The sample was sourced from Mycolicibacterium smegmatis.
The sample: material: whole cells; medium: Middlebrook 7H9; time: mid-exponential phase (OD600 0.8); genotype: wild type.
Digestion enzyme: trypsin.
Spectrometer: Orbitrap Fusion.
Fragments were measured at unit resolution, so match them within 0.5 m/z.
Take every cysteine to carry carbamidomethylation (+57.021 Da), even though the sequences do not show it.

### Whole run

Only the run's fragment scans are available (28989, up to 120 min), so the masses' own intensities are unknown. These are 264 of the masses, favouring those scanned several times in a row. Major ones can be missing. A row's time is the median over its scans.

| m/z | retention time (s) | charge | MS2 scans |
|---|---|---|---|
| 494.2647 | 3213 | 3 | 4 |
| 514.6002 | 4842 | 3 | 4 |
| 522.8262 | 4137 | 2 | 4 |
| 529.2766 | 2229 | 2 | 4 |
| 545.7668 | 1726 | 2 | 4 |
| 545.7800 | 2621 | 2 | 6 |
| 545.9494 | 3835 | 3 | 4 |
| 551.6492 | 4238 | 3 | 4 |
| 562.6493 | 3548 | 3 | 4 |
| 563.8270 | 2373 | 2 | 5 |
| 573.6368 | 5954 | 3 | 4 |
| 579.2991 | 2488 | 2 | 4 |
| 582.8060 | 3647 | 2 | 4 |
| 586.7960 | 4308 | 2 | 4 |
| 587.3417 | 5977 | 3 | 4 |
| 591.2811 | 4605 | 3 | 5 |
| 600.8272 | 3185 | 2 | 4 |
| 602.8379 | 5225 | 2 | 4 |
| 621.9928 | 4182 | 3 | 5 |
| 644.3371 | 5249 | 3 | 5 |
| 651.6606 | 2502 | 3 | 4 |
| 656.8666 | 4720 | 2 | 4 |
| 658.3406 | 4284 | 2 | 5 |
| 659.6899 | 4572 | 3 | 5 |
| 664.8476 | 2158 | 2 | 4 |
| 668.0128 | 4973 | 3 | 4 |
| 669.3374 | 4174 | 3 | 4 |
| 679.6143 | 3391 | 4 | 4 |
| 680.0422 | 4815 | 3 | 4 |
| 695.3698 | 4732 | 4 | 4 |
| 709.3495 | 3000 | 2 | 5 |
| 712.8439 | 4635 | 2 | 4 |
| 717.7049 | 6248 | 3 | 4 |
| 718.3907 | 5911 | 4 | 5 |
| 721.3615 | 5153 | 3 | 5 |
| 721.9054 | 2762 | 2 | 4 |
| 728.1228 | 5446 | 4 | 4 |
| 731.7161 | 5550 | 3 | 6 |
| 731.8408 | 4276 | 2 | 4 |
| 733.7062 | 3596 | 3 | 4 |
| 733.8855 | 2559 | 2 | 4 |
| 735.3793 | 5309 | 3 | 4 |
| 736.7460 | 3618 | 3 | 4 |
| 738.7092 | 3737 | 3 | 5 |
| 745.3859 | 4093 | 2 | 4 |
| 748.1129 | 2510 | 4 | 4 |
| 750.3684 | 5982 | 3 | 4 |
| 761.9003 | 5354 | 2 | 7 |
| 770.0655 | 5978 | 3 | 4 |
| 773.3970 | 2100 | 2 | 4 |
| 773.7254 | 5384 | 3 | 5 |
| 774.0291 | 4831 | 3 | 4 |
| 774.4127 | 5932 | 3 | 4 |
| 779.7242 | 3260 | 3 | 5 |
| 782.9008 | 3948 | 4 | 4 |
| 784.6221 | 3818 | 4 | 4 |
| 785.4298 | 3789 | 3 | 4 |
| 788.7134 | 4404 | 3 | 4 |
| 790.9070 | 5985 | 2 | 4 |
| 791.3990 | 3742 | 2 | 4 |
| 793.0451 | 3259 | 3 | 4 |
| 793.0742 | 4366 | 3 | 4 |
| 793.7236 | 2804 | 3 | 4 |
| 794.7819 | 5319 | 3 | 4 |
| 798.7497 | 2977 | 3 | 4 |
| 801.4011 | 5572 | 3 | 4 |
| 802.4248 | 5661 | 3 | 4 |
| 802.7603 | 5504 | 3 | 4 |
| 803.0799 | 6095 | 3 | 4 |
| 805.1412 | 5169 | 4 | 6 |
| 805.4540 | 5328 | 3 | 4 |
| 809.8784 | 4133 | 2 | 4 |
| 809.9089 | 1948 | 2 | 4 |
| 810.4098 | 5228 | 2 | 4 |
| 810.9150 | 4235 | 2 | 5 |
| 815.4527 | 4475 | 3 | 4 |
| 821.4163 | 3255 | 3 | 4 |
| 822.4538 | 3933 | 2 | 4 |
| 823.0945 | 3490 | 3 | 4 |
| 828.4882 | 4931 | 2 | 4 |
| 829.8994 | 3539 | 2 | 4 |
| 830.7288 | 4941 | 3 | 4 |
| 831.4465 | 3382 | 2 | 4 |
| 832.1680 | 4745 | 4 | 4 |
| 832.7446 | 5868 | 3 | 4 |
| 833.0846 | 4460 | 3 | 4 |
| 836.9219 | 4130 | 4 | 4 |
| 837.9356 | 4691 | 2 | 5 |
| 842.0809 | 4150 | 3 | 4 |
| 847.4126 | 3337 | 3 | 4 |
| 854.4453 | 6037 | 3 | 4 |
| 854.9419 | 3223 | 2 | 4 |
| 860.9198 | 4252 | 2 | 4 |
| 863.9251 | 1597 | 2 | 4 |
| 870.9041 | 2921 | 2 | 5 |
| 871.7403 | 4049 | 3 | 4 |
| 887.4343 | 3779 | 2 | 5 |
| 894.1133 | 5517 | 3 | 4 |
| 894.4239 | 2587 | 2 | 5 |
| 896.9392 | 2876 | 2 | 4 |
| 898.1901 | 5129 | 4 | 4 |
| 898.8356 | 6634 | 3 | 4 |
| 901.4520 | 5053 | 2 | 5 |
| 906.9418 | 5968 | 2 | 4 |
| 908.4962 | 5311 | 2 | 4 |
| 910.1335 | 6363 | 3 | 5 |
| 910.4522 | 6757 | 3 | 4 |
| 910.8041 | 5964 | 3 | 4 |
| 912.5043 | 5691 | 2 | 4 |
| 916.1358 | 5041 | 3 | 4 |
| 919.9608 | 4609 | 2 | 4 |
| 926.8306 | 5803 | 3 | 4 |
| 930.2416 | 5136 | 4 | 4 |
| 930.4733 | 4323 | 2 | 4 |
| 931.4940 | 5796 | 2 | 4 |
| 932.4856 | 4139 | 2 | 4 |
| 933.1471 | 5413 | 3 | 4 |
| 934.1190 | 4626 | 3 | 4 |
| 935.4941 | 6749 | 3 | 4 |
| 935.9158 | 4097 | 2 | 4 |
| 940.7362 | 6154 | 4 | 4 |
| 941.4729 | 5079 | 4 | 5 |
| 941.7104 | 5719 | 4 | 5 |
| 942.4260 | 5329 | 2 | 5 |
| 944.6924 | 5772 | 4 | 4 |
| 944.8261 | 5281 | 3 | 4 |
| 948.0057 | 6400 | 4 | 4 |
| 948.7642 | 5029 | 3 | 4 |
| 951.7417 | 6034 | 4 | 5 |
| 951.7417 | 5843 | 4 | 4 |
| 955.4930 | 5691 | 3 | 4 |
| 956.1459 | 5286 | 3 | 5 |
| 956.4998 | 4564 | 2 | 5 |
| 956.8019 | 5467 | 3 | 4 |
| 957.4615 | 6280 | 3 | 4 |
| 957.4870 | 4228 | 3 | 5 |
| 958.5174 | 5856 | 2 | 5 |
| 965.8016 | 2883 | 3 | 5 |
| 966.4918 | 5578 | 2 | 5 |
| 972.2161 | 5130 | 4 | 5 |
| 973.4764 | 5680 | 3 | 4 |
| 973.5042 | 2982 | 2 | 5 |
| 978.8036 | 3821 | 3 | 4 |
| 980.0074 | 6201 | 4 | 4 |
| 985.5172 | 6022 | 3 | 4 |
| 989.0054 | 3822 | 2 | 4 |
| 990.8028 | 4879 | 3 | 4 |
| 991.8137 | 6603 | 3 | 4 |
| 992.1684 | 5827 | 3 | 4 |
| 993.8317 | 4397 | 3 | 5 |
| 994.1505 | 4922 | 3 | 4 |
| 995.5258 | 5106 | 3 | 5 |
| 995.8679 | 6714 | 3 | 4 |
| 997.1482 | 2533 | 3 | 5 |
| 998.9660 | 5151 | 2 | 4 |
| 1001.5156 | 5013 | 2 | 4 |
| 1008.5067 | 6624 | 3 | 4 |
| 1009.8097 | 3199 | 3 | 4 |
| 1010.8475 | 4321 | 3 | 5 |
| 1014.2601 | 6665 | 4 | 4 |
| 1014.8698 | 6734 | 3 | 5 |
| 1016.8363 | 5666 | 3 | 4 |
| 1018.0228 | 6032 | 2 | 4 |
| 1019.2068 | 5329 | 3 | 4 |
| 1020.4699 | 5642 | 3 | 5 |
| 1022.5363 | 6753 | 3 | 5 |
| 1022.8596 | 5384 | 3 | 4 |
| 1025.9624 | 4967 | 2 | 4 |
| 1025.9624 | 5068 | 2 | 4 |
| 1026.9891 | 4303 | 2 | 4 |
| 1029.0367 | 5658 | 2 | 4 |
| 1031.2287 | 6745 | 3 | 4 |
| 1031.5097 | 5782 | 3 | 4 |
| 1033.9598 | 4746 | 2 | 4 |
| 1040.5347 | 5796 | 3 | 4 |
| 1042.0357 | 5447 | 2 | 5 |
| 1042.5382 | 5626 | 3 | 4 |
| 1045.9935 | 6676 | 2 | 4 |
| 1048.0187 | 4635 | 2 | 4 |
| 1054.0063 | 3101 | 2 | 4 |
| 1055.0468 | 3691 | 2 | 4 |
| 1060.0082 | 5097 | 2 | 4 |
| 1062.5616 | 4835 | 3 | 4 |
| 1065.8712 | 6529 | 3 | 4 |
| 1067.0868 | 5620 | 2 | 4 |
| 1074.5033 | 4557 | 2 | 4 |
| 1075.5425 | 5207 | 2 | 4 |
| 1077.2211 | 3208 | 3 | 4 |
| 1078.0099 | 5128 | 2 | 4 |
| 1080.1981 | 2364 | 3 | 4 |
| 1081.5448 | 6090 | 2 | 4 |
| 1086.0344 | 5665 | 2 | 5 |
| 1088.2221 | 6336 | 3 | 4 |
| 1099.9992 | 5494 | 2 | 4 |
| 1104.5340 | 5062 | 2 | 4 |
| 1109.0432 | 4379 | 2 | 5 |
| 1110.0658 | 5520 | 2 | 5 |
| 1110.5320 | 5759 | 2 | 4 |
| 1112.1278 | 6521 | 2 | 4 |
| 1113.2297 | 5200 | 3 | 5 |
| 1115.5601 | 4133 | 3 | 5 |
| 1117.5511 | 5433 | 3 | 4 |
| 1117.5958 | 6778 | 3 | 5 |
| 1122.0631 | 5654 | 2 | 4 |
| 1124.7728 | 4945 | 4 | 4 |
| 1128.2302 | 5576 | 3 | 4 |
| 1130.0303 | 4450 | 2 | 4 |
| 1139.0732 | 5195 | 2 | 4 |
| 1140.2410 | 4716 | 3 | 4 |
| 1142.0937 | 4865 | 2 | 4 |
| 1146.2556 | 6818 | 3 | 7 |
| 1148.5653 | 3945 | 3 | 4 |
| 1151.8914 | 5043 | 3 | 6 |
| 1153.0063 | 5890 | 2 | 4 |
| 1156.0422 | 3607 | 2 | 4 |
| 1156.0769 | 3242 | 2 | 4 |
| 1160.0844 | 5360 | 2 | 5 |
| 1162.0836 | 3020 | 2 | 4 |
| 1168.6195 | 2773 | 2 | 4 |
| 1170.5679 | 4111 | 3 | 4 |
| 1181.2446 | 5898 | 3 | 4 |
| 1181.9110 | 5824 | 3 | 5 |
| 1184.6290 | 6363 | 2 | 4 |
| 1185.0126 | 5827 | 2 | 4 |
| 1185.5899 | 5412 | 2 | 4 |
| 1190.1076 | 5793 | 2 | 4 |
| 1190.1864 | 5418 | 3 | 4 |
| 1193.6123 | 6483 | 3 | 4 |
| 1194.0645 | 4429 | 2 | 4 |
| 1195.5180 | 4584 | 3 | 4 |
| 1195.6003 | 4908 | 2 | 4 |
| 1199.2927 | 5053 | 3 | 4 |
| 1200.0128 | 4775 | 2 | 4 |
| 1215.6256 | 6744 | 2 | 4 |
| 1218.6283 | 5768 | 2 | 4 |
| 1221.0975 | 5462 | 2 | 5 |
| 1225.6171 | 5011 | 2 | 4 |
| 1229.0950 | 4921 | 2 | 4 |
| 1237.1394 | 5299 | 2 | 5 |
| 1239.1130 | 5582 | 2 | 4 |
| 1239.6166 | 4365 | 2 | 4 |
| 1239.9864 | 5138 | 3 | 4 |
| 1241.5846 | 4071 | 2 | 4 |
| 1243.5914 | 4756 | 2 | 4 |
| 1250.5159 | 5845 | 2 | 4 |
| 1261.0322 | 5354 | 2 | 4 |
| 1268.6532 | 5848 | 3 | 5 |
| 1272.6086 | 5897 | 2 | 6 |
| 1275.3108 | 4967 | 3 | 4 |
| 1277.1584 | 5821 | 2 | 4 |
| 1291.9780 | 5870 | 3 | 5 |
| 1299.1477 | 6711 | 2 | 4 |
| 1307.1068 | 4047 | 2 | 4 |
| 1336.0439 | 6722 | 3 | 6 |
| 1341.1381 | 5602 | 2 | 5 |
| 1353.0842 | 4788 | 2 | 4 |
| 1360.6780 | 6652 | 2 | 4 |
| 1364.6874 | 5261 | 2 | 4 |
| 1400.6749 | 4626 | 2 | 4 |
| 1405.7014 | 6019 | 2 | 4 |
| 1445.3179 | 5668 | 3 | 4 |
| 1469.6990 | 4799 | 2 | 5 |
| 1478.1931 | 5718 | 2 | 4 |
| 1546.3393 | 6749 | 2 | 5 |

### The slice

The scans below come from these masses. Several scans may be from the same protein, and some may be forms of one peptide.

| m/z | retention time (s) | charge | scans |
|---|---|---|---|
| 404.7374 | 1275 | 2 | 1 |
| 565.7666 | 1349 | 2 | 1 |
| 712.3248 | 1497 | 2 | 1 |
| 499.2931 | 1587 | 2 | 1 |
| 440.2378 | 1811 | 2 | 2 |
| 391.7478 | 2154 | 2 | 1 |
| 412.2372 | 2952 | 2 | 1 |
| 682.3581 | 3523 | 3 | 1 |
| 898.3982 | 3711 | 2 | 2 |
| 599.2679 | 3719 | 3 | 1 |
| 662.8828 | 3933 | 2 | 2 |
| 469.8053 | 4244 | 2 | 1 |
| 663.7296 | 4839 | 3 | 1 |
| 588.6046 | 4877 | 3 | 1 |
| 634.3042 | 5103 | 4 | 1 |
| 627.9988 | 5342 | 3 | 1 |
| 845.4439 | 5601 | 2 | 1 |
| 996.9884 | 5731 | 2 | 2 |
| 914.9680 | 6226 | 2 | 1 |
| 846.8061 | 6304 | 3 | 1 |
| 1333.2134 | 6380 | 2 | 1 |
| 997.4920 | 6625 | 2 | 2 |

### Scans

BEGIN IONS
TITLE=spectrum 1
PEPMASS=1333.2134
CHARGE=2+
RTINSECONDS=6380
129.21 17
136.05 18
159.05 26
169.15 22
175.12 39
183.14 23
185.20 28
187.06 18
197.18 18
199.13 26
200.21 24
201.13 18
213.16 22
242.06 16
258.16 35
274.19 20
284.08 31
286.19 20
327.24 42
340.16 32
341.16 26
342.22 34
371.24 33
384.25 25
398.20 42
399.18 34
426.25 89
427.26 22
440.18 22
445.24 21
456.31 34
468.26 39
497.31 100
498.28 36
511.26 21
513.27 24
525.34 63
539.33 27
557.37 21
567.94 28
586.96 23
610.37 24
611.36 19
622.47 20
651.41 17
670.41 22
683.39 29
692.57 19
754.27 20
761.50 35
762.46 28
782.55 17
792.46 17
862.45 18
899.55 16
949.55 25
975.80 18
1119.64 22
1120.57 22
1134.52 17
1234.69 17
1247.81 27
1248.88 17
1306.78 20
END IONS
Annotated peaks:
175.12 y1 +R
274.19 y2 +V
761.50 y7
862.45 y8 +T
949.55 y9 +S
1119.64 y11 +AV
1234.69 y12 +D
197.18 b2 +VP
426.25 b4 +DN
525.34 b5 +V
622.47 b6 +P
1134.52 b11
1247.81 b12 +I
169.15 a2
284.08 a3
497.31 a5
136.05 immonium Y
427.26 b4 M+1
1248.88 b12 M+1
Top candidate: VPDNVPLEQAAILADAVSTPYGAVVR
Estimated probability: 99%
Source protein: Dehydrogenase (MSMEG_5287, A0R2Z4)

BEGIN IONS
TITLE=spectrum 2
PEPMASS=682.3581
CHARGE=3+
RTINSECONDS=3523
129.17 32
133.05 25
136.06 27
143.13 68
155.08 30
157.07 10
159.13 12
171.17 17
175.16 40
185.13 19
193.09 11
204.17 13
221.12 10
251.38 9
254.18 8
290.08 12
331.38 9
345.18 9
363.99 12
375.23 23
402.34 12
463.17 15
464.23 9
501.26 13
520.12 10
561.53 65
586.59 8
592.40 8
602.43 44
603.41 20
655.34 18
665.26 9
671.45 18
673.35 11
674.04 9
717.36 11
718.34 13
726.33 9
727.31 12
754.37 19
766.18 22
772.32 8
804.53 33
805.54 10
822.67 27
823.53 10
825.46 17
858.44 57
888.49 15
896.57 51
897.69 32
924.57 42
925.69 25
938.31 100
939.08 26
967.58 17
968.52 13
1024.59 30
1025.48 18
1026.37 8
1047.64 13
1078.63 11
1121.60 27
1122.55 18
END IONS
Annotated peaks:
175.16 y1 +R
375.23 y3 +TV
602.43 y5 +NI
717.36 y6 +D
804.53 y7 +S
967.58 y8 +Y
1024.59 y9 +G
1121.60 y10 +P
561.53 y10++
766.18 y14++
822.67 y15++ +L
858.44 y16++ +A
938.31 y17++ +C
171.17 b2 +GI
402.34 b4 +CA
671.45 b6 +LR
825.46 b8 +PG
924.57 b9 +V
1078.63 b11 +PG
143.13 a2
136.06 immonium Y
603.41 y5 M+1
805.54 y7 M+1
925.69 b9 M+1
968.52 y8 M+1
1025.48 y9 M+1
1122.55 y10 M+1
Top candidate: GICALRPGVPGYSDNITVR
Estimated probability: 99%
Source protein: Polyphosphate kinase (ppk, A0QUZ3)

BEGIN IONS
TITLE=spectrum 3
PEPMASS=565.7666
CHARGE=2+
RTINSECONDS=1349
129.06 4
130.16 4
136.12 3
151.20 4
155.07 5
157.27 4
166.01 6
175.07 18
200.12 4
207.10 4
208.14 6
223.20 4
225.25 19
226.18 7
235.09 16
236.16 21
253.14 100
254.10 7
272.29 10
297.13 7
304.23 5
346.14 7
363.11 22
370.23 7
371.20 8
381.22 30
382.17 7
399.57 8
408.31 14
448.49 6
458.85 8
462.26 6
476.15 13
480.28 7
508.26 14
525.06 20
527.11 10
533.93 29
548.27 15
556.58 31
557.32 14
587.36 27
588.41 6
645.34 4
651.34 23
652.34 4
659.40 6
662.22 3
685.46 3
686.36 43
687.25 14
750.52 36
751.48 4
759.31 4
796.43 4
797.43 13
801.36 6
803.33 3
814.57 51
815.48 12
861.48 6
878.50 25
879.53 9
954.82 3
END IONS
Annotated peaks:
175.07 y1 +R
304.23 y2 +E
651.34 y5 +SLM(+15.99)
750.52 y6 +V
878.50 y7 +Q
508.26 y8++ +H
253.14 b2 +DH
381.22 b3 +Q
480.28 b4 +V
861.48 y7-NH3
235.09 b2-H2O
236.16 b2-NH3
363.11 b3-H2O
462.26 b4-H2O
225.25 a2
556.58 precursor-H2O++
382.17 b3 M+1
751.48 y6 M+1
879.53 y7 M+1
Top candidate: DHQVSLM(+15.99)ER
Estimated probability: 99%
Source protein: Polyphosphate kinase (ppk, A0QUZ3)

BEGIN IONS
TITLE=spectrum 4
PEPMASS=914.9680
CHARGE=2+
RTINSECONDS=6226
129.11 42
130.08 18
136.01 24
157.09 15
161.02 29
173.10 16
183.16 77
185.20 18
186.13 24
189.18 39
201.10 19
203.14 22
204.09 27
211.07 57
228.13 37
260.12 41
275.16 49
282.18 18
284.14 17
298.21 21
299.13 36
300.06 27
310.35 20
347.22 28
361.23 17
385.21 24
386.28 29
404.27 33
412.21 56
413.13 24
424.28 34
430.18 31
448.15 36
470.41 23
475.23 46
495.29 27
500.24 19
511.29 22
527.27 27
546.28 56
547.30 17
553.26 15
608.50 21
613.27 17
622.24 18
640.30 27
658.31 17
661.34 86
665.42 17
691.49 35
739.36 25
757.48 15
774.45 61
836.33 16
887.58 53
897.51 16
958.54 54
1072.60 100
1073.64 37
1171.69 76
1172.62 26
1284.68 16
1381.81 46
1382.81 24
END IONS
Annotated peaks:
204.09 y2 +GK
275.16 y3 +A
404.27 y4 +E
475.23 y5 +A
546.28 y6 +A
661.34 y7 +D
774.45 y8 +I
887.58 y9 +L
958.54 y10 +A
1072.60 y11 +N
1171.69 y12 +V
1284.68 y13 +I
1381.81 y14 +P
691.49 y14++
189.18 b2 +TS
361.23 b4 +GD
448.15 b5 +S
658.31 b7 +PI
757.48 b8 +V
129.11 y1-H2O
186.13 y2-H2O
386.28 y4-H2O
228.13 b3-H2O
430.18 b5-H2O
527.27 b6-H2O
640.30 b7-H2O
739.36 b8-H2O
161.02 a2
547.30 y6 M+1
1073.64 y11 M+1
1172.62 y12 M+1
1382.81 y14 M+1
Top candidate: TSGDSPIVNALIDAAEAGK
Estimated probability: 99%
Source protein: Polyphosphate kinase (ppk, A0QUZ3)

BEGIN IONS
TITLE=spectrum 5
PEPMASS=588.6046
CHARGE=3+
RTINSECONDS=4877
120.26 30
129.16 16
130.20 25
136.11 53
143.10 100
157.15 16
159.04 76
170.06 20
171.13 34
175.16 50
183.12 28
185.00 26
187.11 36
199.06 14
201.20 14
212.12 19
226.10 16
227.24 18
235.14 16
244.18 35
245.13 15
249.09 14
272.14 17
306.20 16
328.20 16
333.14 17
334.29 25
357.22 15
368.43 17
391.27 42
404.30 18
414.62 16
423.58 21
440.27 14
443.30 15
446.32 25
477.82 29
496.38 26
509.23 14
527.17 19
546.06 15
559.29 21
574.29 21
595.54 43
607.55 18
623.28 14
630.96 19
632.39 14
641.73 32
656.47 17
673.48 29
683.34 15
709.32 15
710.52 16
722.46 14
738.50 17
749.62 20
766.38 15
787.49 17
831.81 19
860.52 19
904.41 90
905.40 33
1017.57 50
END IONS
Annotated peaks:
175.16 y1 +R
443.30 y3 +MH
574.29 y4 +M
904.41 y8
1017.57 y9 +I
509.23 y9++
171.13 b2 +GI
860.52 b7
595.54 b11++
143.10 a2
120.26 immonium F
159.04 immonium W
905.40 y8 M+1
Top candidate: GINEFWIGSADMMHR
Estimated probability: 99%
Source protein: Polyphosphate kinase (ppk, A0QUZ3)

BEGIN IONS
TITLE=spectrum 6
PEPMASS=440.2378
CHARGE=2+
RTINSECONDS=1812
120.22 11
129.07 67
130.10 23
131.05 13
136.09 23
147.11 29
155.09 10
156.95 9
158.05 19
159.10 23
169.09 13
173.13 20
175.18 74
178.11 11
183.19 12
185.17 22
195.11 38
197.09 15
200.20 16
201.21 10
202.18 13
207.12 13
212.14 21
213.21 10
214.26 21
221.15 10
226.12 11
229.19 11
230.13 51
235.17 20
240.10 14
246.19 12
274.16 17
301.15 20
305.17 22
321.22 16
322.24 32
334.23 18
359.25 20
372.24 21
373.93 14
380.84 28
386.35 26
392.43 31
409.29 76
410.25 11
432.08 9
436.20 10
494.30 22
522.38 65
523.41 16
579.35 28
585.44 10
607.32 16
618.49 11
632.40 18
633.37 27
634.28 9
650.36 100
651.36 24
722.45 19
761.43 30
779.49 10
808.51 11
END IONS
Annotated peaks:
175.18 y1 +R
322.24 y2 +F
409.29 y3 +S
522.38 y4 +I
650.36 y5 +Q
230.13 b2 +TQ
305.17 y2-NH3
632.40 y5-H2O
633.37 y5-NH3
761.43 y6-NH3
212.14 b2-H2O
202.18 a2
120.22 immonium F
410.25 y3 M+1
523.41 y4 M+1
634.28 y5-NH3 M+1
651.36 y5 M+1
Top candidate: TQQISFR
Estimated probability: 99%
Source protein: Polyphosphate kinase (ppk, A0QUZ3)

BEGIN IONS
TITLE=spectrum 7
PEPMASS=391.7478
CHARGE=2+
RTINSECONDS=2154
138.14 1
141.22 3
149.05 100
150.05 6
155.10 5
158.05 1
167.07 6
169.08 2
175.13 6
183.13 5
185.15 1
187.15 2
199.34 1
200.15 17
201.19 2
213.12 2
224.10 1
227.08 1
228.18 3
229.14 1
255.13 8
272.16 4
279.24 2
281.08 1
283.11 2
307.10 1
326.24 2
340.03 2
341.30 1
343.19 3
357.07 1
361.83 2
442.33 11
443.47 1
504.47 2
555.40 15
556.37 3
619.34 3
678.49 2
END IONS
Annotated peaks:
175.13 y1 +R
272.16 y2 +P
343.19 y3 +A
442.33 y4 +V
555.40 y5 +L
228.18 b2 +NL
255.13 y2-NH3
326.24 y3-NH3
200.15 a2
443.47 y4 M+1
556.37 y5 M+1
Top candidate: NLLVAPR
Estimated probability: 99%
Source protein: Polyphosphate kinase (ppk, A0QUZ3)

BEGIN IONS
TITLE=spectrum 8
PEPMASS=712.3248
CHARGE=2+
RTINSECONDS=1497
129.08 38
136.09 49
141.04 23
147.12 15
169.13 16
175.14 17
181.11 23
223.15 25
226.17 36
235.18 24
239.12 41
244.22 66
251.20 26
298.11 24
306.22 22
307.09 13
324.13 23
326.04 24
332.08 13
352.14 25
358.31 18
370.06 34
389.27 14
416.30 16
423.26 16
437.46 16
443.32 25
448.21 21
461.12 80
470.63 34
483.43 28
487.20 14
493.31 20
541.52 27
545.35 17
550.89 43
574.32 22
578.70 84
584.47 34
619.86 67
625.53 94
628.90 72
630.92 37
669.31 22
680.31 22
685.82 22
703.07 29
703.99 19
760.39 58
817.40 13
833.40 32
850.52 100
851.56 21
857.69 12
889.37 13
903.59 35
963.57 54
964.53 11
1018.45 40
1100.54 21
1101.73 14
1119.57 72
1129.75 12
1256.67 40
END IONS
Annotated peaks:
147.12 y1 +K
244.22 y2 +P
358.31 y3 +N
850.52 y8
963.57 y9 +I
1100.54 y10 +H
550.89 y10++
630.92 y11++ +C
324.13 b2 +YC
461.12 b3 +H
574.32 b4 +I
903.59 b8
129.08 y1-H2O
226.17 y2-H2O
306.22 b2-H2O
851.56 y8 M+1
964.53 y9 M+1
1101.73 y10 M+1
Top candidate: YCHIGTGNYNPK
Estimated probability: 99%
Source protein: Polyphosphate kinase (ppk, A0QUZ3)

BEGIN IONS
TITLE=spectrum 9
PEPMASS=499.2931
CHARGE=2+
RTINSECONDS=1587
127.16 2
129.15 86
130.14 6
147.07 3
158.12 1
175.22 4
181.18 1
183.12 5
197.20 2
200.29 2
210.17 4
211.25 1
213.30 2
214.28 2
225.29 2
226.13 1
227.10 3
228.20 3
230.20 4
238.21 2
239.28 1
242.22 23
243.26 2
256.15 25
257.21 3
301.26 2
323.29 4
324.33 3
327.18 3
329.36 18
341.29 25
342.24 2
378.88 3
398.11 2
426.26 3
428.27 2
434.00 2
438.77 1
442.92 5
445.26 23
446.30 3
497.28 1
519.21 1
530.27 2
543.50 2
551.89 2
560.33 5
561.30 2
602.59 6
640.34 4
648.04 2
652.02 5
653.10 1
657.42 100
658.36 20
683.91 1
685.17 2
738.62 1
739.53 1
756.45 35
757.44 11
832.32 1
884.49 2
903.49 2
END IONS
Annotated peaks:
175.22 y1 +R
445.26 y4 +NVG
560.33 y5 +D
657.42 y6 +P
329.36 y6++
756.45 y7 +V
378.88 y7++
442.92 y8++ +K
242.22 b2 +IK
341.29 b3 +V
428.27 y4-NH3
640.34 y6-NH3
225.29 b2-NH3
323.29 b3-H2O
446.30 y4 M+1
561.30 y5 M+1
658.36 y6 M+1
757.44 y7 M+1
Top candidate: IKVPDNVGR
Estimated probability: 99%
Source protein: Polyphosphate kinase (ppk, A0QUZ3)

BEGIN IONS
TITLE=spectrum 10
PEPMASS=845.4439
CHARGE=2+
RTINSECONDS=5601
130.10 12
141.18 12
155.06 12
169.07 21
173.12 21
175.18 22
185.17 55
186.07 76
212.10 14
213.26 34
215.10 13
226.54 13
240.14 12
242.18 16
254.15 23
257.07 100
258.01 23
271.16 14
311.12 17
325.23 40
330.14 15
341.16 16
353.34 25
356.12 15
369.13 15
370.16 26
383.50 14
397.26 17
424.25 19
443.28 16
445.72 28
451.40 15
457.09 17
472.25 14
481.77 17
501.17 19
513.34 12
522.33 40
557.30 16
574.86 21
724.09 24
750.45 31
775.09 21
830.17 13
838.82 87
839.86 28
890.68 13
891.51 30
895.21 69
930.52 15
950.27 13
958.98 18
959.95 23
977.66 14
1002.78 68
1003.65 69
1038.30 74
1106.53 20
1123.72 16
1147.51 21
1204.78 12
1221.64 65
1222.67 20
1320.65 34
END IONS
Annotated peaks:
175.18 y1 +R
522.33 y4 +ALY
750.45 y6 +ID
977.66 y8 +QV
1106.53 y9 +E
1221.64 y10 +D
1320.65 y11 +V
186.07 b2 +AN
257.07 b3 +A
370.16 b4 +L
169.07 b2-NH3
240.14 b3-NH3
451.40 y3 or b5-H2O
1222.67 y10 M+1
Top candidate: ANALVDEQVIDALYR
Estimated probability: 99%
Source protein: Polyphosphate kinase (ppk, A0QUZ3)

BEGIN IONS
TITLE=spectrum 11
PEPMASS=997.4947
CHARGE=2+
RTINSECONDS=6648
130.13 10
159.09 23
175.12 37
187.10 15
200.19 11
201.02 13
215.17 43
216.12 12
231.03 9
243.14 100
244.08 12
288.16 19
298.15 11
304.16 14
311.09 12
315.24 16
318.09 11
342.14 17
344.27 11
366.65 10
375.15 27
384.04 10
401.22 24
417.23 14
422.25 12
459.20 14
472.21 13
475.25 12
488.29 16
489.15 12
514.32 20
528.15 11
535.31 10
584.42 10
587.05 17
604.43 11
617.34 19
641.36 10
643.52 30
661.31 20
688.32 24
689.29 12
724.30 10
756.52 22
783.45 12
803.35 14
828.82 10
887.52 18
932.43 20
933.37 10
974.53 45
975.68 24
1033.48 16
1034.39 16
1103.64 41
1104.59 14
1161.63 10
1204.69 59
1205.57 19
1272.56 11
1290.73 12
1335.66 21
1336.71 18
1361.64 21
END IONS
Annotated peaks:
175.12 y1 +R
288.16 y2 +L
401.22 y3 +L
514.32 y4 +L
643.52 y5 +E
756.52 y6 +L
887.52 y7 +M
974.53 y8 +S
1103.64 y9 +E
1204.69 y10 +T
1335.66 y11 +M
783.45 y13++ +DD
243.14 b2 +LE
342.14 b3 +V
641.36 b6-H2O
215.17 a2
975.68 y8 M+1
1104.59 y9 M+1
1205.57 y10 M+1
1336.71 y11 M+1
Top candidate: LEVSDDMTESMLELLLR
Estimated probability: 99%
Source protein: Polyphosphate kinase (ppk, A0QUZ3)

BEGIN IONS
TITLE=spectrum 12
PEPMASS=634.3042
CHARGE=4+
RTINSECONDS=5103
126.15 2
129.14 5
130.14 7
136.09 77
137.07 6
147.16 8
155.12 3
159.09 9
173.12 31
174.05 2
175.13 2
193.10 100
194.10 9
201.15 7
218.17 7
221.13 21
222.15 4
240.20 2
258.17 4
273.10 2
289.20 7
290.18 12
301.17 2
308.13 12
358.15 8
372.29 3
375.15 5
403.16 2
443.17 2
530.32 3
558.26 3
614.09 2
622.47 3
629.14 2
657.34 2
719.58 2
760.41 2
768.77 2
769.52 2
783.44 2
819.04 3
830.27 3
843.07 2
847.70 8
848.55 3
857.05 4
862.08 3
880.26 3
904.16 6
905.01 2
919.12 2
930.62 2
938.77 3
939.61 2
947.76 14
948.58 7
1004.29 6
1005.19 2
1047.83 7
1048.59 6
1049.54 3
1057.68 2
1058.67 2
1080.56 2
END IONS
Annotated peaks:
175.13 y1 +R
947.76 b18++
Top candidate: DRHDGDFETIAGCGHGAPLQKPR
Estimated probability: 65%
Source protein: Alpha/beta hydrolase fold protein (MSMEI_3980, I7FP13), if the peptide is right

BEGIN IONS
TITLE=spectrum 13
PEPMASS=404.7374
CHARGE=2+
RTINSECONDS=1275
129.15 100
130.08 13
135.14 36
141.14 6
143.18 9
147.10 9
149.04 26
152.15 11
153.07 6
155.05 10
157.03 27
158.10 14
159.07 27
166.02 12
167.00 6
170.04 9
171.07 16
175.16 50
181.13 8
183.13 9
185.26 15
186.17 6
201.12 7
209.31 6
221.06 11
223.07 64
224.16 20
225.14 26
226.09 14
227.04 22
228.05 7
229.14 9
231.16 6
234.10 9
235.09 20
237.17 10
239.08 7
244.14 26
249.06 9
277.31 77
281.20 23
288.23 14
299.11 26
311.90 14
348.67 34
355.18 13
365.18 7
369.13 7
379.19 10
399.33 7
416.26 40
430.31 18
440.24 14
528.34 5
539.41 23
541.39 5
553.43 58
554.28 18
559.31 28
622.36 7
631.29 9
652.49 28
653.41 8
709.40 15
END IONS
Annotated peaks:
175.16 y1 +R
369.13 y3 +PP
129.15 b2 +GA
440.24 b5 +LPT
157.03 y1-H2O
Top candidate: GALPTPPR
Estimated probability: 40%
Lower-ranked matches: RALYASK [10%]
Source protein: Transmembrane protein (MSMEI_4935, I7GEP4), if the peptide is right

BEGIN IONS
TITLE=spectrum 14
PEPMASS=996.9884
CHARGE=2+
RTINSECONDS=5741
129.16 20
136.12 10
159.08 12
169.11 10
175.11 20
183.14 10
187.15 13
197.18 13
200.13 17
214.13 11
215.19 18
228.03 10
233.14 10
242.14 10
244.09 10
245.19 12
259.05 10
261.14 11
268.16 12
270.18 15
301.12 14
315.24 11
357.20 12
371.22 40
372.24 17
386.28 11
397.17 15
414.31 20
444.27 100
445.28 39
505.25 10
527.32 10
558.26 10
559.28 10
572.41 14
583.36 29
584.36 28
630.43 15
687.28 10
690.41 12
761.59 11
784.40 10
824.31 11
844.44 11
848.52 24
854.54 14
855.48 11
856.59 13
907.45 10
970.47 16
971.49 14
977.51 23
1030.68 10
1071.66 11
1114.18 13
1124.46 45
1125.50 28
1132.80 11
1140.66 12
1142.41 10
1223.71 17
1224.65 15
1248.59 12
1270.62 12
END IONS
Annotated peaks:
175.11 y1 +R
444.27 y4 +PAT
690.41 y6 +MD
761.59 y7 +A
848.52 y8 +S
977.51 y9 +E
1124.46 y10 +F
1223.71 y11 +V
854.54 y15++
215.19 b2 +LT
414.31 b4 +AQ
527.32 b5 +L
197.18 b2-H2O
268.16 b3-H2O
397.17 b4-NH3
187.15 a2
386.28 a4
445.28 y4 M+1
1125.50 y10 M+1
1224.65 y11 M+1
Top candidate: LTAQLNEVFESAMDPATR
Estimated probability: 99%
Source protein: Polyphosphate kinase (ppk, A0QUZ3)

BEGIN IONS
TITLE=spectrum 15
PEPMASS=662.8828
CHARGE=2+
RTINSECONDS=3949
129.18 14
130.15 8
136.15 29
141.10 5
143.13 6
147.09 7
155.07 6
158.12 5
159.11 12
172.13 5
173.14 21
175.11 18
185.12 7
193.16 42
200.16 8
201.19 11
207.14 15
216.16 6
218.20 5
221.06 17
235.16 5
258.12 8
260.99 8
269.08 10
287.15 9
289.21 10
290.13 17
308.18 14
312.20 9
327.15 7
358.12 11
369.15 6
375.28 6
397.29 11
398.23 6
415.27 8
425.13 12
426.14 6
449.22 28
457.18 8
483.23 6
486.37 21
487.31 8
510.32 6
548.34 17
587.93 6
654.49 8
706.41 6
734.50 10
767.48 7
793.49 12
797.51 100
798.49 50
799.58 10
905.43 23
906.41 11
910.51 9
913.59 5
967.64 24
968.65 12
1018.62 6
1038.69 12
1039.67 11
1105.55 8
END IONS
Annotated peaks:
175.11 y1 +R
486.37 y4 +IVV
797.51 y7 +PVD
910.51 y8 +I
967.64 y9 +G
1038.69 y10 +A
159.11 b2 +AS
287.15 b3 +Q
358.12 b4 +A
415.27 b5 +G
158.12 y1-NH3
141.10 b2-H2O
269.08 b3-H2O
397.29 b5-H2O
510.32 b6-H2O
706.41 b8-H2O
487.31 y4 M+1
798.49 y7 M+1
968.65 y9 M+1
Top candidate: ASQAGIPVDIVVR
Estimated probability: 99%
Source protein: Polyphosphate kinase (ppk, A0QUZ3)

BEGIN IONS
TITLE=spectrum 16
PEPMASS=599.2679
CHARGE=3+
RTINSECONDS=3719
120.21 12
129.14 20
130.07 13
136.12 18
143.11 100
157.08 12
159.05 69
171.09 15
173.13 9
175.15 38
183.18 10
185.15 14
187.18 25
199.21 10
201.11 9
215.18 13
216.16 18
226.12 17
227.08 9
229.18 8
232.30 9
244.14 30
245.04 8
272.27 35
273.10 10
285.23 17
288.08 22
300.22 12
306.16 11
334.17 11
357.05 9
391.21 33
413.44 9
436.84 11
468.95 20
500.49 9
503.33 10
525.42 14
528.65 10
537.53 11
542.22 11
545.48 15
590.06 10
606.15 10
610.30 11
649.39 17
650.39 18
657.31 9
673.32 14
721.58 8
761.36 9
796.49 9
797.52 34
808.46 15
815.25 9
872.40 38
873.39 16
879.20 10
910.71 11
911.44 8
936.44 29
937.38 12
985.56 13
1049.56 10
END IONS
Relative to scan 5, this peptide measures about 31.99 Da heavier. Recurring here: scan 5's b2 and y1. Moved by the same mass, divided by the ion's charge: that scan's y4 to 606.15, y8 to 936.44, y9 to 1049.56, y9++ to 525.42.
Annotated peaks:
175.15 y1 +R
606.15 y4 +M(+15.99)M(+15.99)H
879.20 y7 +SAD
936.44 y8 +G
468.95 y8++
1049.56 y9 +I
525.42 y9++
171.09 b2 +GI
285.23 b3 +N
143.11 a2
120.21 immonium F
159.05 immonium W
937.38 y8 M+1
Top candidate: GINEFWIGSADM(+15.99)M(+15.99)HR
Estimated probability: 99%
Source protein: Polyphosphate kinase (ppk, A0QUZ3)

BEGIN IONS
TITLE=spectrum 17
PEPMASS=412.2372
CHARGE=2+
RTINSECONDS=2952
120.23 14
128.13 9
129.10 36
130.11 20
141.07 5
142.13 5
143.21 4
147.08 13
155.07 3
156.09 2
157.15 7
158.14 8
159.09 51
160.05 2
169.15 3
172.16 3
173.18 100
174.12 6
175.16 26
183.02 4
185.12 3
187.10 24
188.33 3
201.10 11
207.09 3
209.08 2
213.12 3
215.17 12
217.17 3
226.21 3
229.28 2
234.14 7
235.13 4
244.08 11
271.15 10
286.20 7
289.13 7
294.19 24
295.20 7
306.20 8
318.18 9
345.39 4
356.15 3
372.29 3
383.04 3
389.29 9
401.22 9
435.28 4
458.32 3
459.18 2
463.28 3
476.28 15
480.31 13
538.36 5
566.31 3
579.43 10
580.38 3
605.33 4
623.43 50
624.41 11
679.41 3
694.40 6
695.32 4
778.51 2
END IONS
Annotated peaks:
175.16 y1 +R
389.29 y3 +TL
476.28 y4 +S
623.43 y5 +F
201.10 b2 +SI
435.28 b4 +FS
157.15 y1-H2O
158.14 y1-NH3
271.15 y2-NH3
372.29 y3-NH3
458.32 y4-H2O
605.33 y5-H2O
173.18 a2
120.23 immonium F
624.41 y5 M+1
Top candidate: SIFSTLR
Estimated probability: 95%
Source protein: Polyphosphate kinase (ppk, A0QUZ3)

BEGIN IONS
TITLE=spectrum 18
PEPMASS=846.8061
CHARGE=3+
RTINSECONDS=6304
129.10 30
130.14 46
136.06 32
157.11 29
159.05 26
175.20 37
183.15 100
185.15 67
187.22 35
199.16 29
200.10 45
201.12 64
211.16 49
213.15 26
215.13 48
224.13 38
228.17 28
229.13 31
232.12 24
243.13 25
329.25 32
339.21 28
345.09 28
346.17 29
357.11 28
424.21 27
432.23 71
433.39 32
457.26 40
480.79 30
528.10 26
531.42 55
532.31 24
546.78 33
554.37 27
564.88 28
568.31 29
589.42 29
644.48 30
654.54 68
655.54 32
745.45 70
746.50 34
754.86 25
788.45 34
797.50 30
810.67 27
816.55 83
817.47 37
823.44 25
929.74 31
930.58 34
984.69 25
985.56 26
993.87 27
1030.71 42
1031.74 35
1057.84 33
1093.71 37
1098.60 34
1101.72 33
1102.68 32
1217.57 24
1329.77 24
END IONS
Annotated peaks:
175.20 y1 +R
232.12 y2 +G
432.23 y4 +SL
531.42 y5 +V
644.48 y6 +L
745.45 y7 +T
816.55 y8 +A
929.74 y9 +L
1030.71 y10 +T
1101.72 y11 +A
1329.77 y13 +DI
228.17 b2 +QV
754.86 b14++
157.11 y1-H2O
211.16 b2-NH3
200.10 a2
136.06 immonium Y
532.31 y5 M+1
746.50 y7 M+1
817.47 y8 M+1
1031.74 y10 M+1
Top candidate: QVLGHLGYQNVDIATLATLVSLGR
Estimated probability: 99%
Source protein: Dehydrogenase (MSMEG_5287, A0R2Z4)

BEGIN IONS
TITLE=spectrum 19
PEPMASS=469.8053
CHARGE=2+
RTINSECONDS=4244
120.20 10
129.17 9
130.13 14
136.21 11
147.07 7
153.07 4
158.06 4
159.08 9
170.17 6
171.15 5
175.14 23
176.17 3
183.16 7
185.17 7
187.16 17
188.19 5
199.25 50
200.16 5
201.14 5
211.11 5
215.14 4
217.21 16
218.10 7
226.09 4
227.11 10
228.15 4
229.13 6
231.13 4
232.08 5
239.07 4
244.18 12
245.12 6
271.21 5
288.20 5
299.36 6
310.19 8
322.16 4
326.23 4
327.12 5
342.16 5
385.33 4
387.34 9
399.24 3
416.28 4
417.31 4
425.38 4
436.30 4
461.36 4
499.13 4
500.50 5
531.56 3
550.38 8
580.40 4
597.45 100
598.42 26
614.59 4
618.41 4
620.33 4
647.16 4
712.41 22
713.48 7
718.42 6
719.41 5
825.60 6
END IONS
Annotated peaks:
175.14 y1 +R
288.20 y2 +L
387.34 y3 +V
597.45 y5 +PL
712.41 y6 +D
825.60 y7 +I
227.11 b2 +II
342.16 b3 +D
271.21 y2-NH3
580.40 y5-NH3
199.25 a2
598.42 y5 M+1
713.48 y6 M+1
Top candidate: IIDPLVLR
Estimated probability: 99%
Source protein: Uncharacterized protein (MSMEI_3710, I7GC61)

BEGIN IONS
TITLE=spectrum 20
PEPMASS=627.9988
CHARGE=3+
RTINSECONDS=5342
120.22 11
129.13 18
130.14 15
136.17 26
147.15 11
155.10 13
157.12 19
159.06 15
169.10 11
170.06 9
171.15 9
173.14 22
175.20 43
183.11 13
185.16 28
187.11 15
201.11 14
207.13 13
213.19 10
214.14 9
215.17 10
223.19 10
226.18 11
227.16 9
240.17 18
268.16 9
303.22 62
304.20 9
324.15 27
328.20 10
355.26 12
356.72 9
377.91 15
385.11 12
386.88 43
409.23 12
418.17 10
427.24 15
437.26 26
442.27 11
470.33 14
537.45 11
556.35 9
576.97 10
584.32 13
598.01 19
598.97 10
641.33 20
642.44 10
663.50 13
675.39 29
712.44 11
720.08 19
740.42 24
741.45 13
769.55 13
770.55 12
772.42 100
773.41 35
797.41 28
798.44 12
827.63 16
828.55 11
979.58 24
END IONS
Annotated peaks:
175.20 y1 +R
303.22 y2 +Q
418.17 y3 +D
675.39 y6 +GTV
772.42 y7 +P
386.88 y7++
187.11 b2 +DA
324.15 b3 +H
437.26 b4 +I
584.32 b5 +F
641.33 b6 +G
740.42 b7 +V
797.41 b8 +G
157.12 y1-H2O
169.10 b2-H2O
979.58 b10-H2O
409.23 a4
712.44 a7
120.22 immonium F
642.44 b6 M+1
741.45 b7 M+1
773.41 y7 M+1
798.44 b8 M+1
Top candidate: DAHIFGVGLSLPGTVDQR
Estimated probability: 99%
Source protein: NagC regulator (MSMEG_0316, A0QP91)

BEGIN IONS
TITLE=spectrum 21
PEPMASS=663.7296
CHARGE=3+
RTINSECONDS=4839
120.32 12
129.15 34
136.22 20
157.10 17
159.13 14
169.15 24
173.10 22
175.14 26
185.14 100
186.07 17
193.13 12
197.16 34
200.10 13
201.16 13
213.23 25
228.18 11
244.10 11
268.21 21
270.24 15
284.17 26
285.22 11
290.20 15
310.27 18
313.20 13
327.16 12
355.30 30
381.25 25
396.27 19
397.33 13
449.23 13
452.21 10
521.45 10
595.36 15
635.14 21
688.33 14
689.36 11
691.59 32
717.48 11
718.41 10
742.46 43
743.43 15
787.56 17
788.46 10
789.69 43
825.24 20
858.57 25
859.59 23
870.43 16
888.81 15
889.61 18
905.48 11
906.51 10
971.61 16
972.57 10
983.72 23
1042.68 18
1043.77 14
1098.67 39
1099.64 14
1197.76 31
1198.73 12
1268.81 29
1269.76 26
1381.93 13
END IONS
Annotated peaks:
175.14 y1 +R
742.46 y6
870.43 y7 +K
983.72 y8 +I
1098.67 y9 +D
1197.76 y10 +V
1268.81 y11 +A
635.14 y11++
1381.93 y12 +I
691.59 y12++
789.69 y14++ +PV
825.24 y15++ +A
213.23 b2 +LV
270.24 b3 +G
185.14 a2
743.43 y6 M+1
1099.64 y9 M+1
1198.73 y10 M+1
1269.76 y11 M+1
Top candidate: LVGAAPVIAVDIKPEVLER
Estimated probability: 99%
Source protein: Dehydrogenase (MSMEG_5287, A0R2Z4)

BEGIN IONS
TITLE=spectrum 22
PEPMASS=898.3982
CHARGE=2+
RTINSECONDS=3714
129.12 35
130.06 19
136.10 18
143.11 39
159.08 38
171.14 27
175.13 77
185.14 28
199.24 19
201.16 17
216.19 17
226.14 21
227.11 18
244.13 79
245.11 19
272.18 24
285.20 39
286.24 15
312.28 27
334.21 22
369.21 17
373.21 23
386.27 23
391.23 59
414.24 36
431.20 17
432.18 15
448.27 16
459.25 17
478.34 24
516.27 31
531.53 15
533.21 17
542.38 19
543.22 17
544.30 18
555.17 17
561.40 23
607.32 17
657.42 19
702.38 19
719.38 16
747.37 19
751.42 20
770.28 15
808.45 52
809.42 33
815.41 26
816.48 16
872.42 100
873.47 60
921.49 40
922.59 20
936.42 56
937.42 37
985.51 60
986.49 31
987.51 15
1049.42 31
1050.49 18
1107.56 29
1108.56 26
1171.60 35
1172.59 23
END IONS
Same neutral mass as scan 16, in a different charge state and at about the same time. Shared peaks include scan 16's b2, b3, y1, y8 and y9.
Annotated peaks:
175.13 y1 +R
312.28 y2 +H
459.25 y3 +M(+15.99)
936.42 y8
1049.42 y9 +I
171.14 b2 +GI
285.20 b3 +N
414.24 b4 +E
561.40 b5 +F
747.37 b6 +W
544.30 b5-NH3
143.11 a2
386.27 a4
533.21 a5
719.38 a6
159.08 immonium W
937.42 y8 M+1
1050.49 y9 M+1
Top candidate: GINEFWIGSADM(+15.99)M(+15.99)HR
Estimated probability: 99%
Source protein: Polyphosphate kinase (ppk, A0QUZ3)

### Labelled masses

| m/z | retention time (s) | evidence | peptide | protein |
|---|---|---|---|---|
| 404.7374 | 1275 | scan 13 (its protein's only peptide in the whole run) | GALPTPPR (only a guess) | Transmembrane protein (I7GEP4), if the peptide is right (rests on one peptide) |
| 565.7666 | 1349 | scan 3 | DHQVSLM(+15.99)ER | ppk |
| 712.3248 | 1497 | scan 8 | YCHIGTGNYNPK | ppk |
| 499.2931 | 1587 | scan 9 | IKVPDNVGR | ppk |
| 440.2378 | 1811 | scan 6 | TQQISFR | ppk |
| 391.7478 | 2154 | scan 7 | NLLVAPR | ppk |
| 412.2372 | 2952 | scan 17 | SIFSTLR | ppk |
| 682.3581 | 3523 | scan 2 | GICALRPGVPGYSDNITVR | ppk |
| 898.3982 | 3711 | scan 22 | GINEFWIGSADM(+15.99)M(+15.99)HR | ppk |
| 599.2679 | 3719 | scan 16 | GINEFWIGSADM(+15.99)M(+15.99)HR | ppk |
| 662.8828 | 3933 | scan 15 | ASQAGIPVDIVVR | ppk |
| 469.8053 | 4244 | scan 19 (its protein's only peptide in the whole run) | IIDPLVLR | Uncharacterized protein (I7GC61) (rests on one peptide) |
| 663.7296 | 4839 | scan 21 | LVGAAPVIAVDIKPEVLER | Dehydrogenase (A0R2Z4) |
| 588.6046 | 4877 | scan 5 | GINEFWIGSADMMHR | ppk |
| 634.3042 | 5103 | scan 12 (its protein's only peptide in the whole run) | DRHDGDFETIAGCGHGAPLQKPR (uncertain) | Alpha/beta hydrolase fold protein (I7FP13), if the peptide is right (rests on one peptide) |
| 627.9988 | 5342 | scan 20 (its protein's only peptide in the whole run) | DAHIFGVGLSLPGTVDQR | NagC regulator (A0QP91) (rests on one peptide) |
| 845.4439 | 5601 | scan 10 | ANALVDEQVIDALYR | ppk |
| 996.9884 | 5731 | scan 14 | LTAQLNEVFESAMDPATR | ppk |
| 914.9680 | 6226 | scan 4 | TSGDSPIVNALIDAAEAGK | ppk |
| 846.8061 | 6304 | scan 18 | QVLGHLGYQNVDIATLATLVSLGR | Dehydrogenase (A0R2Z4) |
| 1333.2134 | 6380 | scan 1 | VPDNVPLEQAAILADAVSTPYGAVVR | Dehydrogenase (A0R2Z4) |
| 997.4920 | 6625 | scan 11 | LEVSDDMTESMLELLLR | ppk |

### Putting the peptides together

- Scans 1, 18 and 21: 3 peptides of Dehydrogenase (MSMEG_5287, A0R2Z4). These scans cover residues 136-161, 189-207 and 287-310 of its 347 residues.
- Scans 2, 3, 4, 5, 6, 7, 8, 9, 10, 11, 14, 15, 16, 17 and 22: 13 peptides of Polyphosphate kinase (ppk, A0QUZ3). These scans cover residues 138-144, 228-236, 315-331, 384-390, 430-448, 506-517, 556-562, 591-637, 654-668, 685-702 and 724-732 of its 736 residues.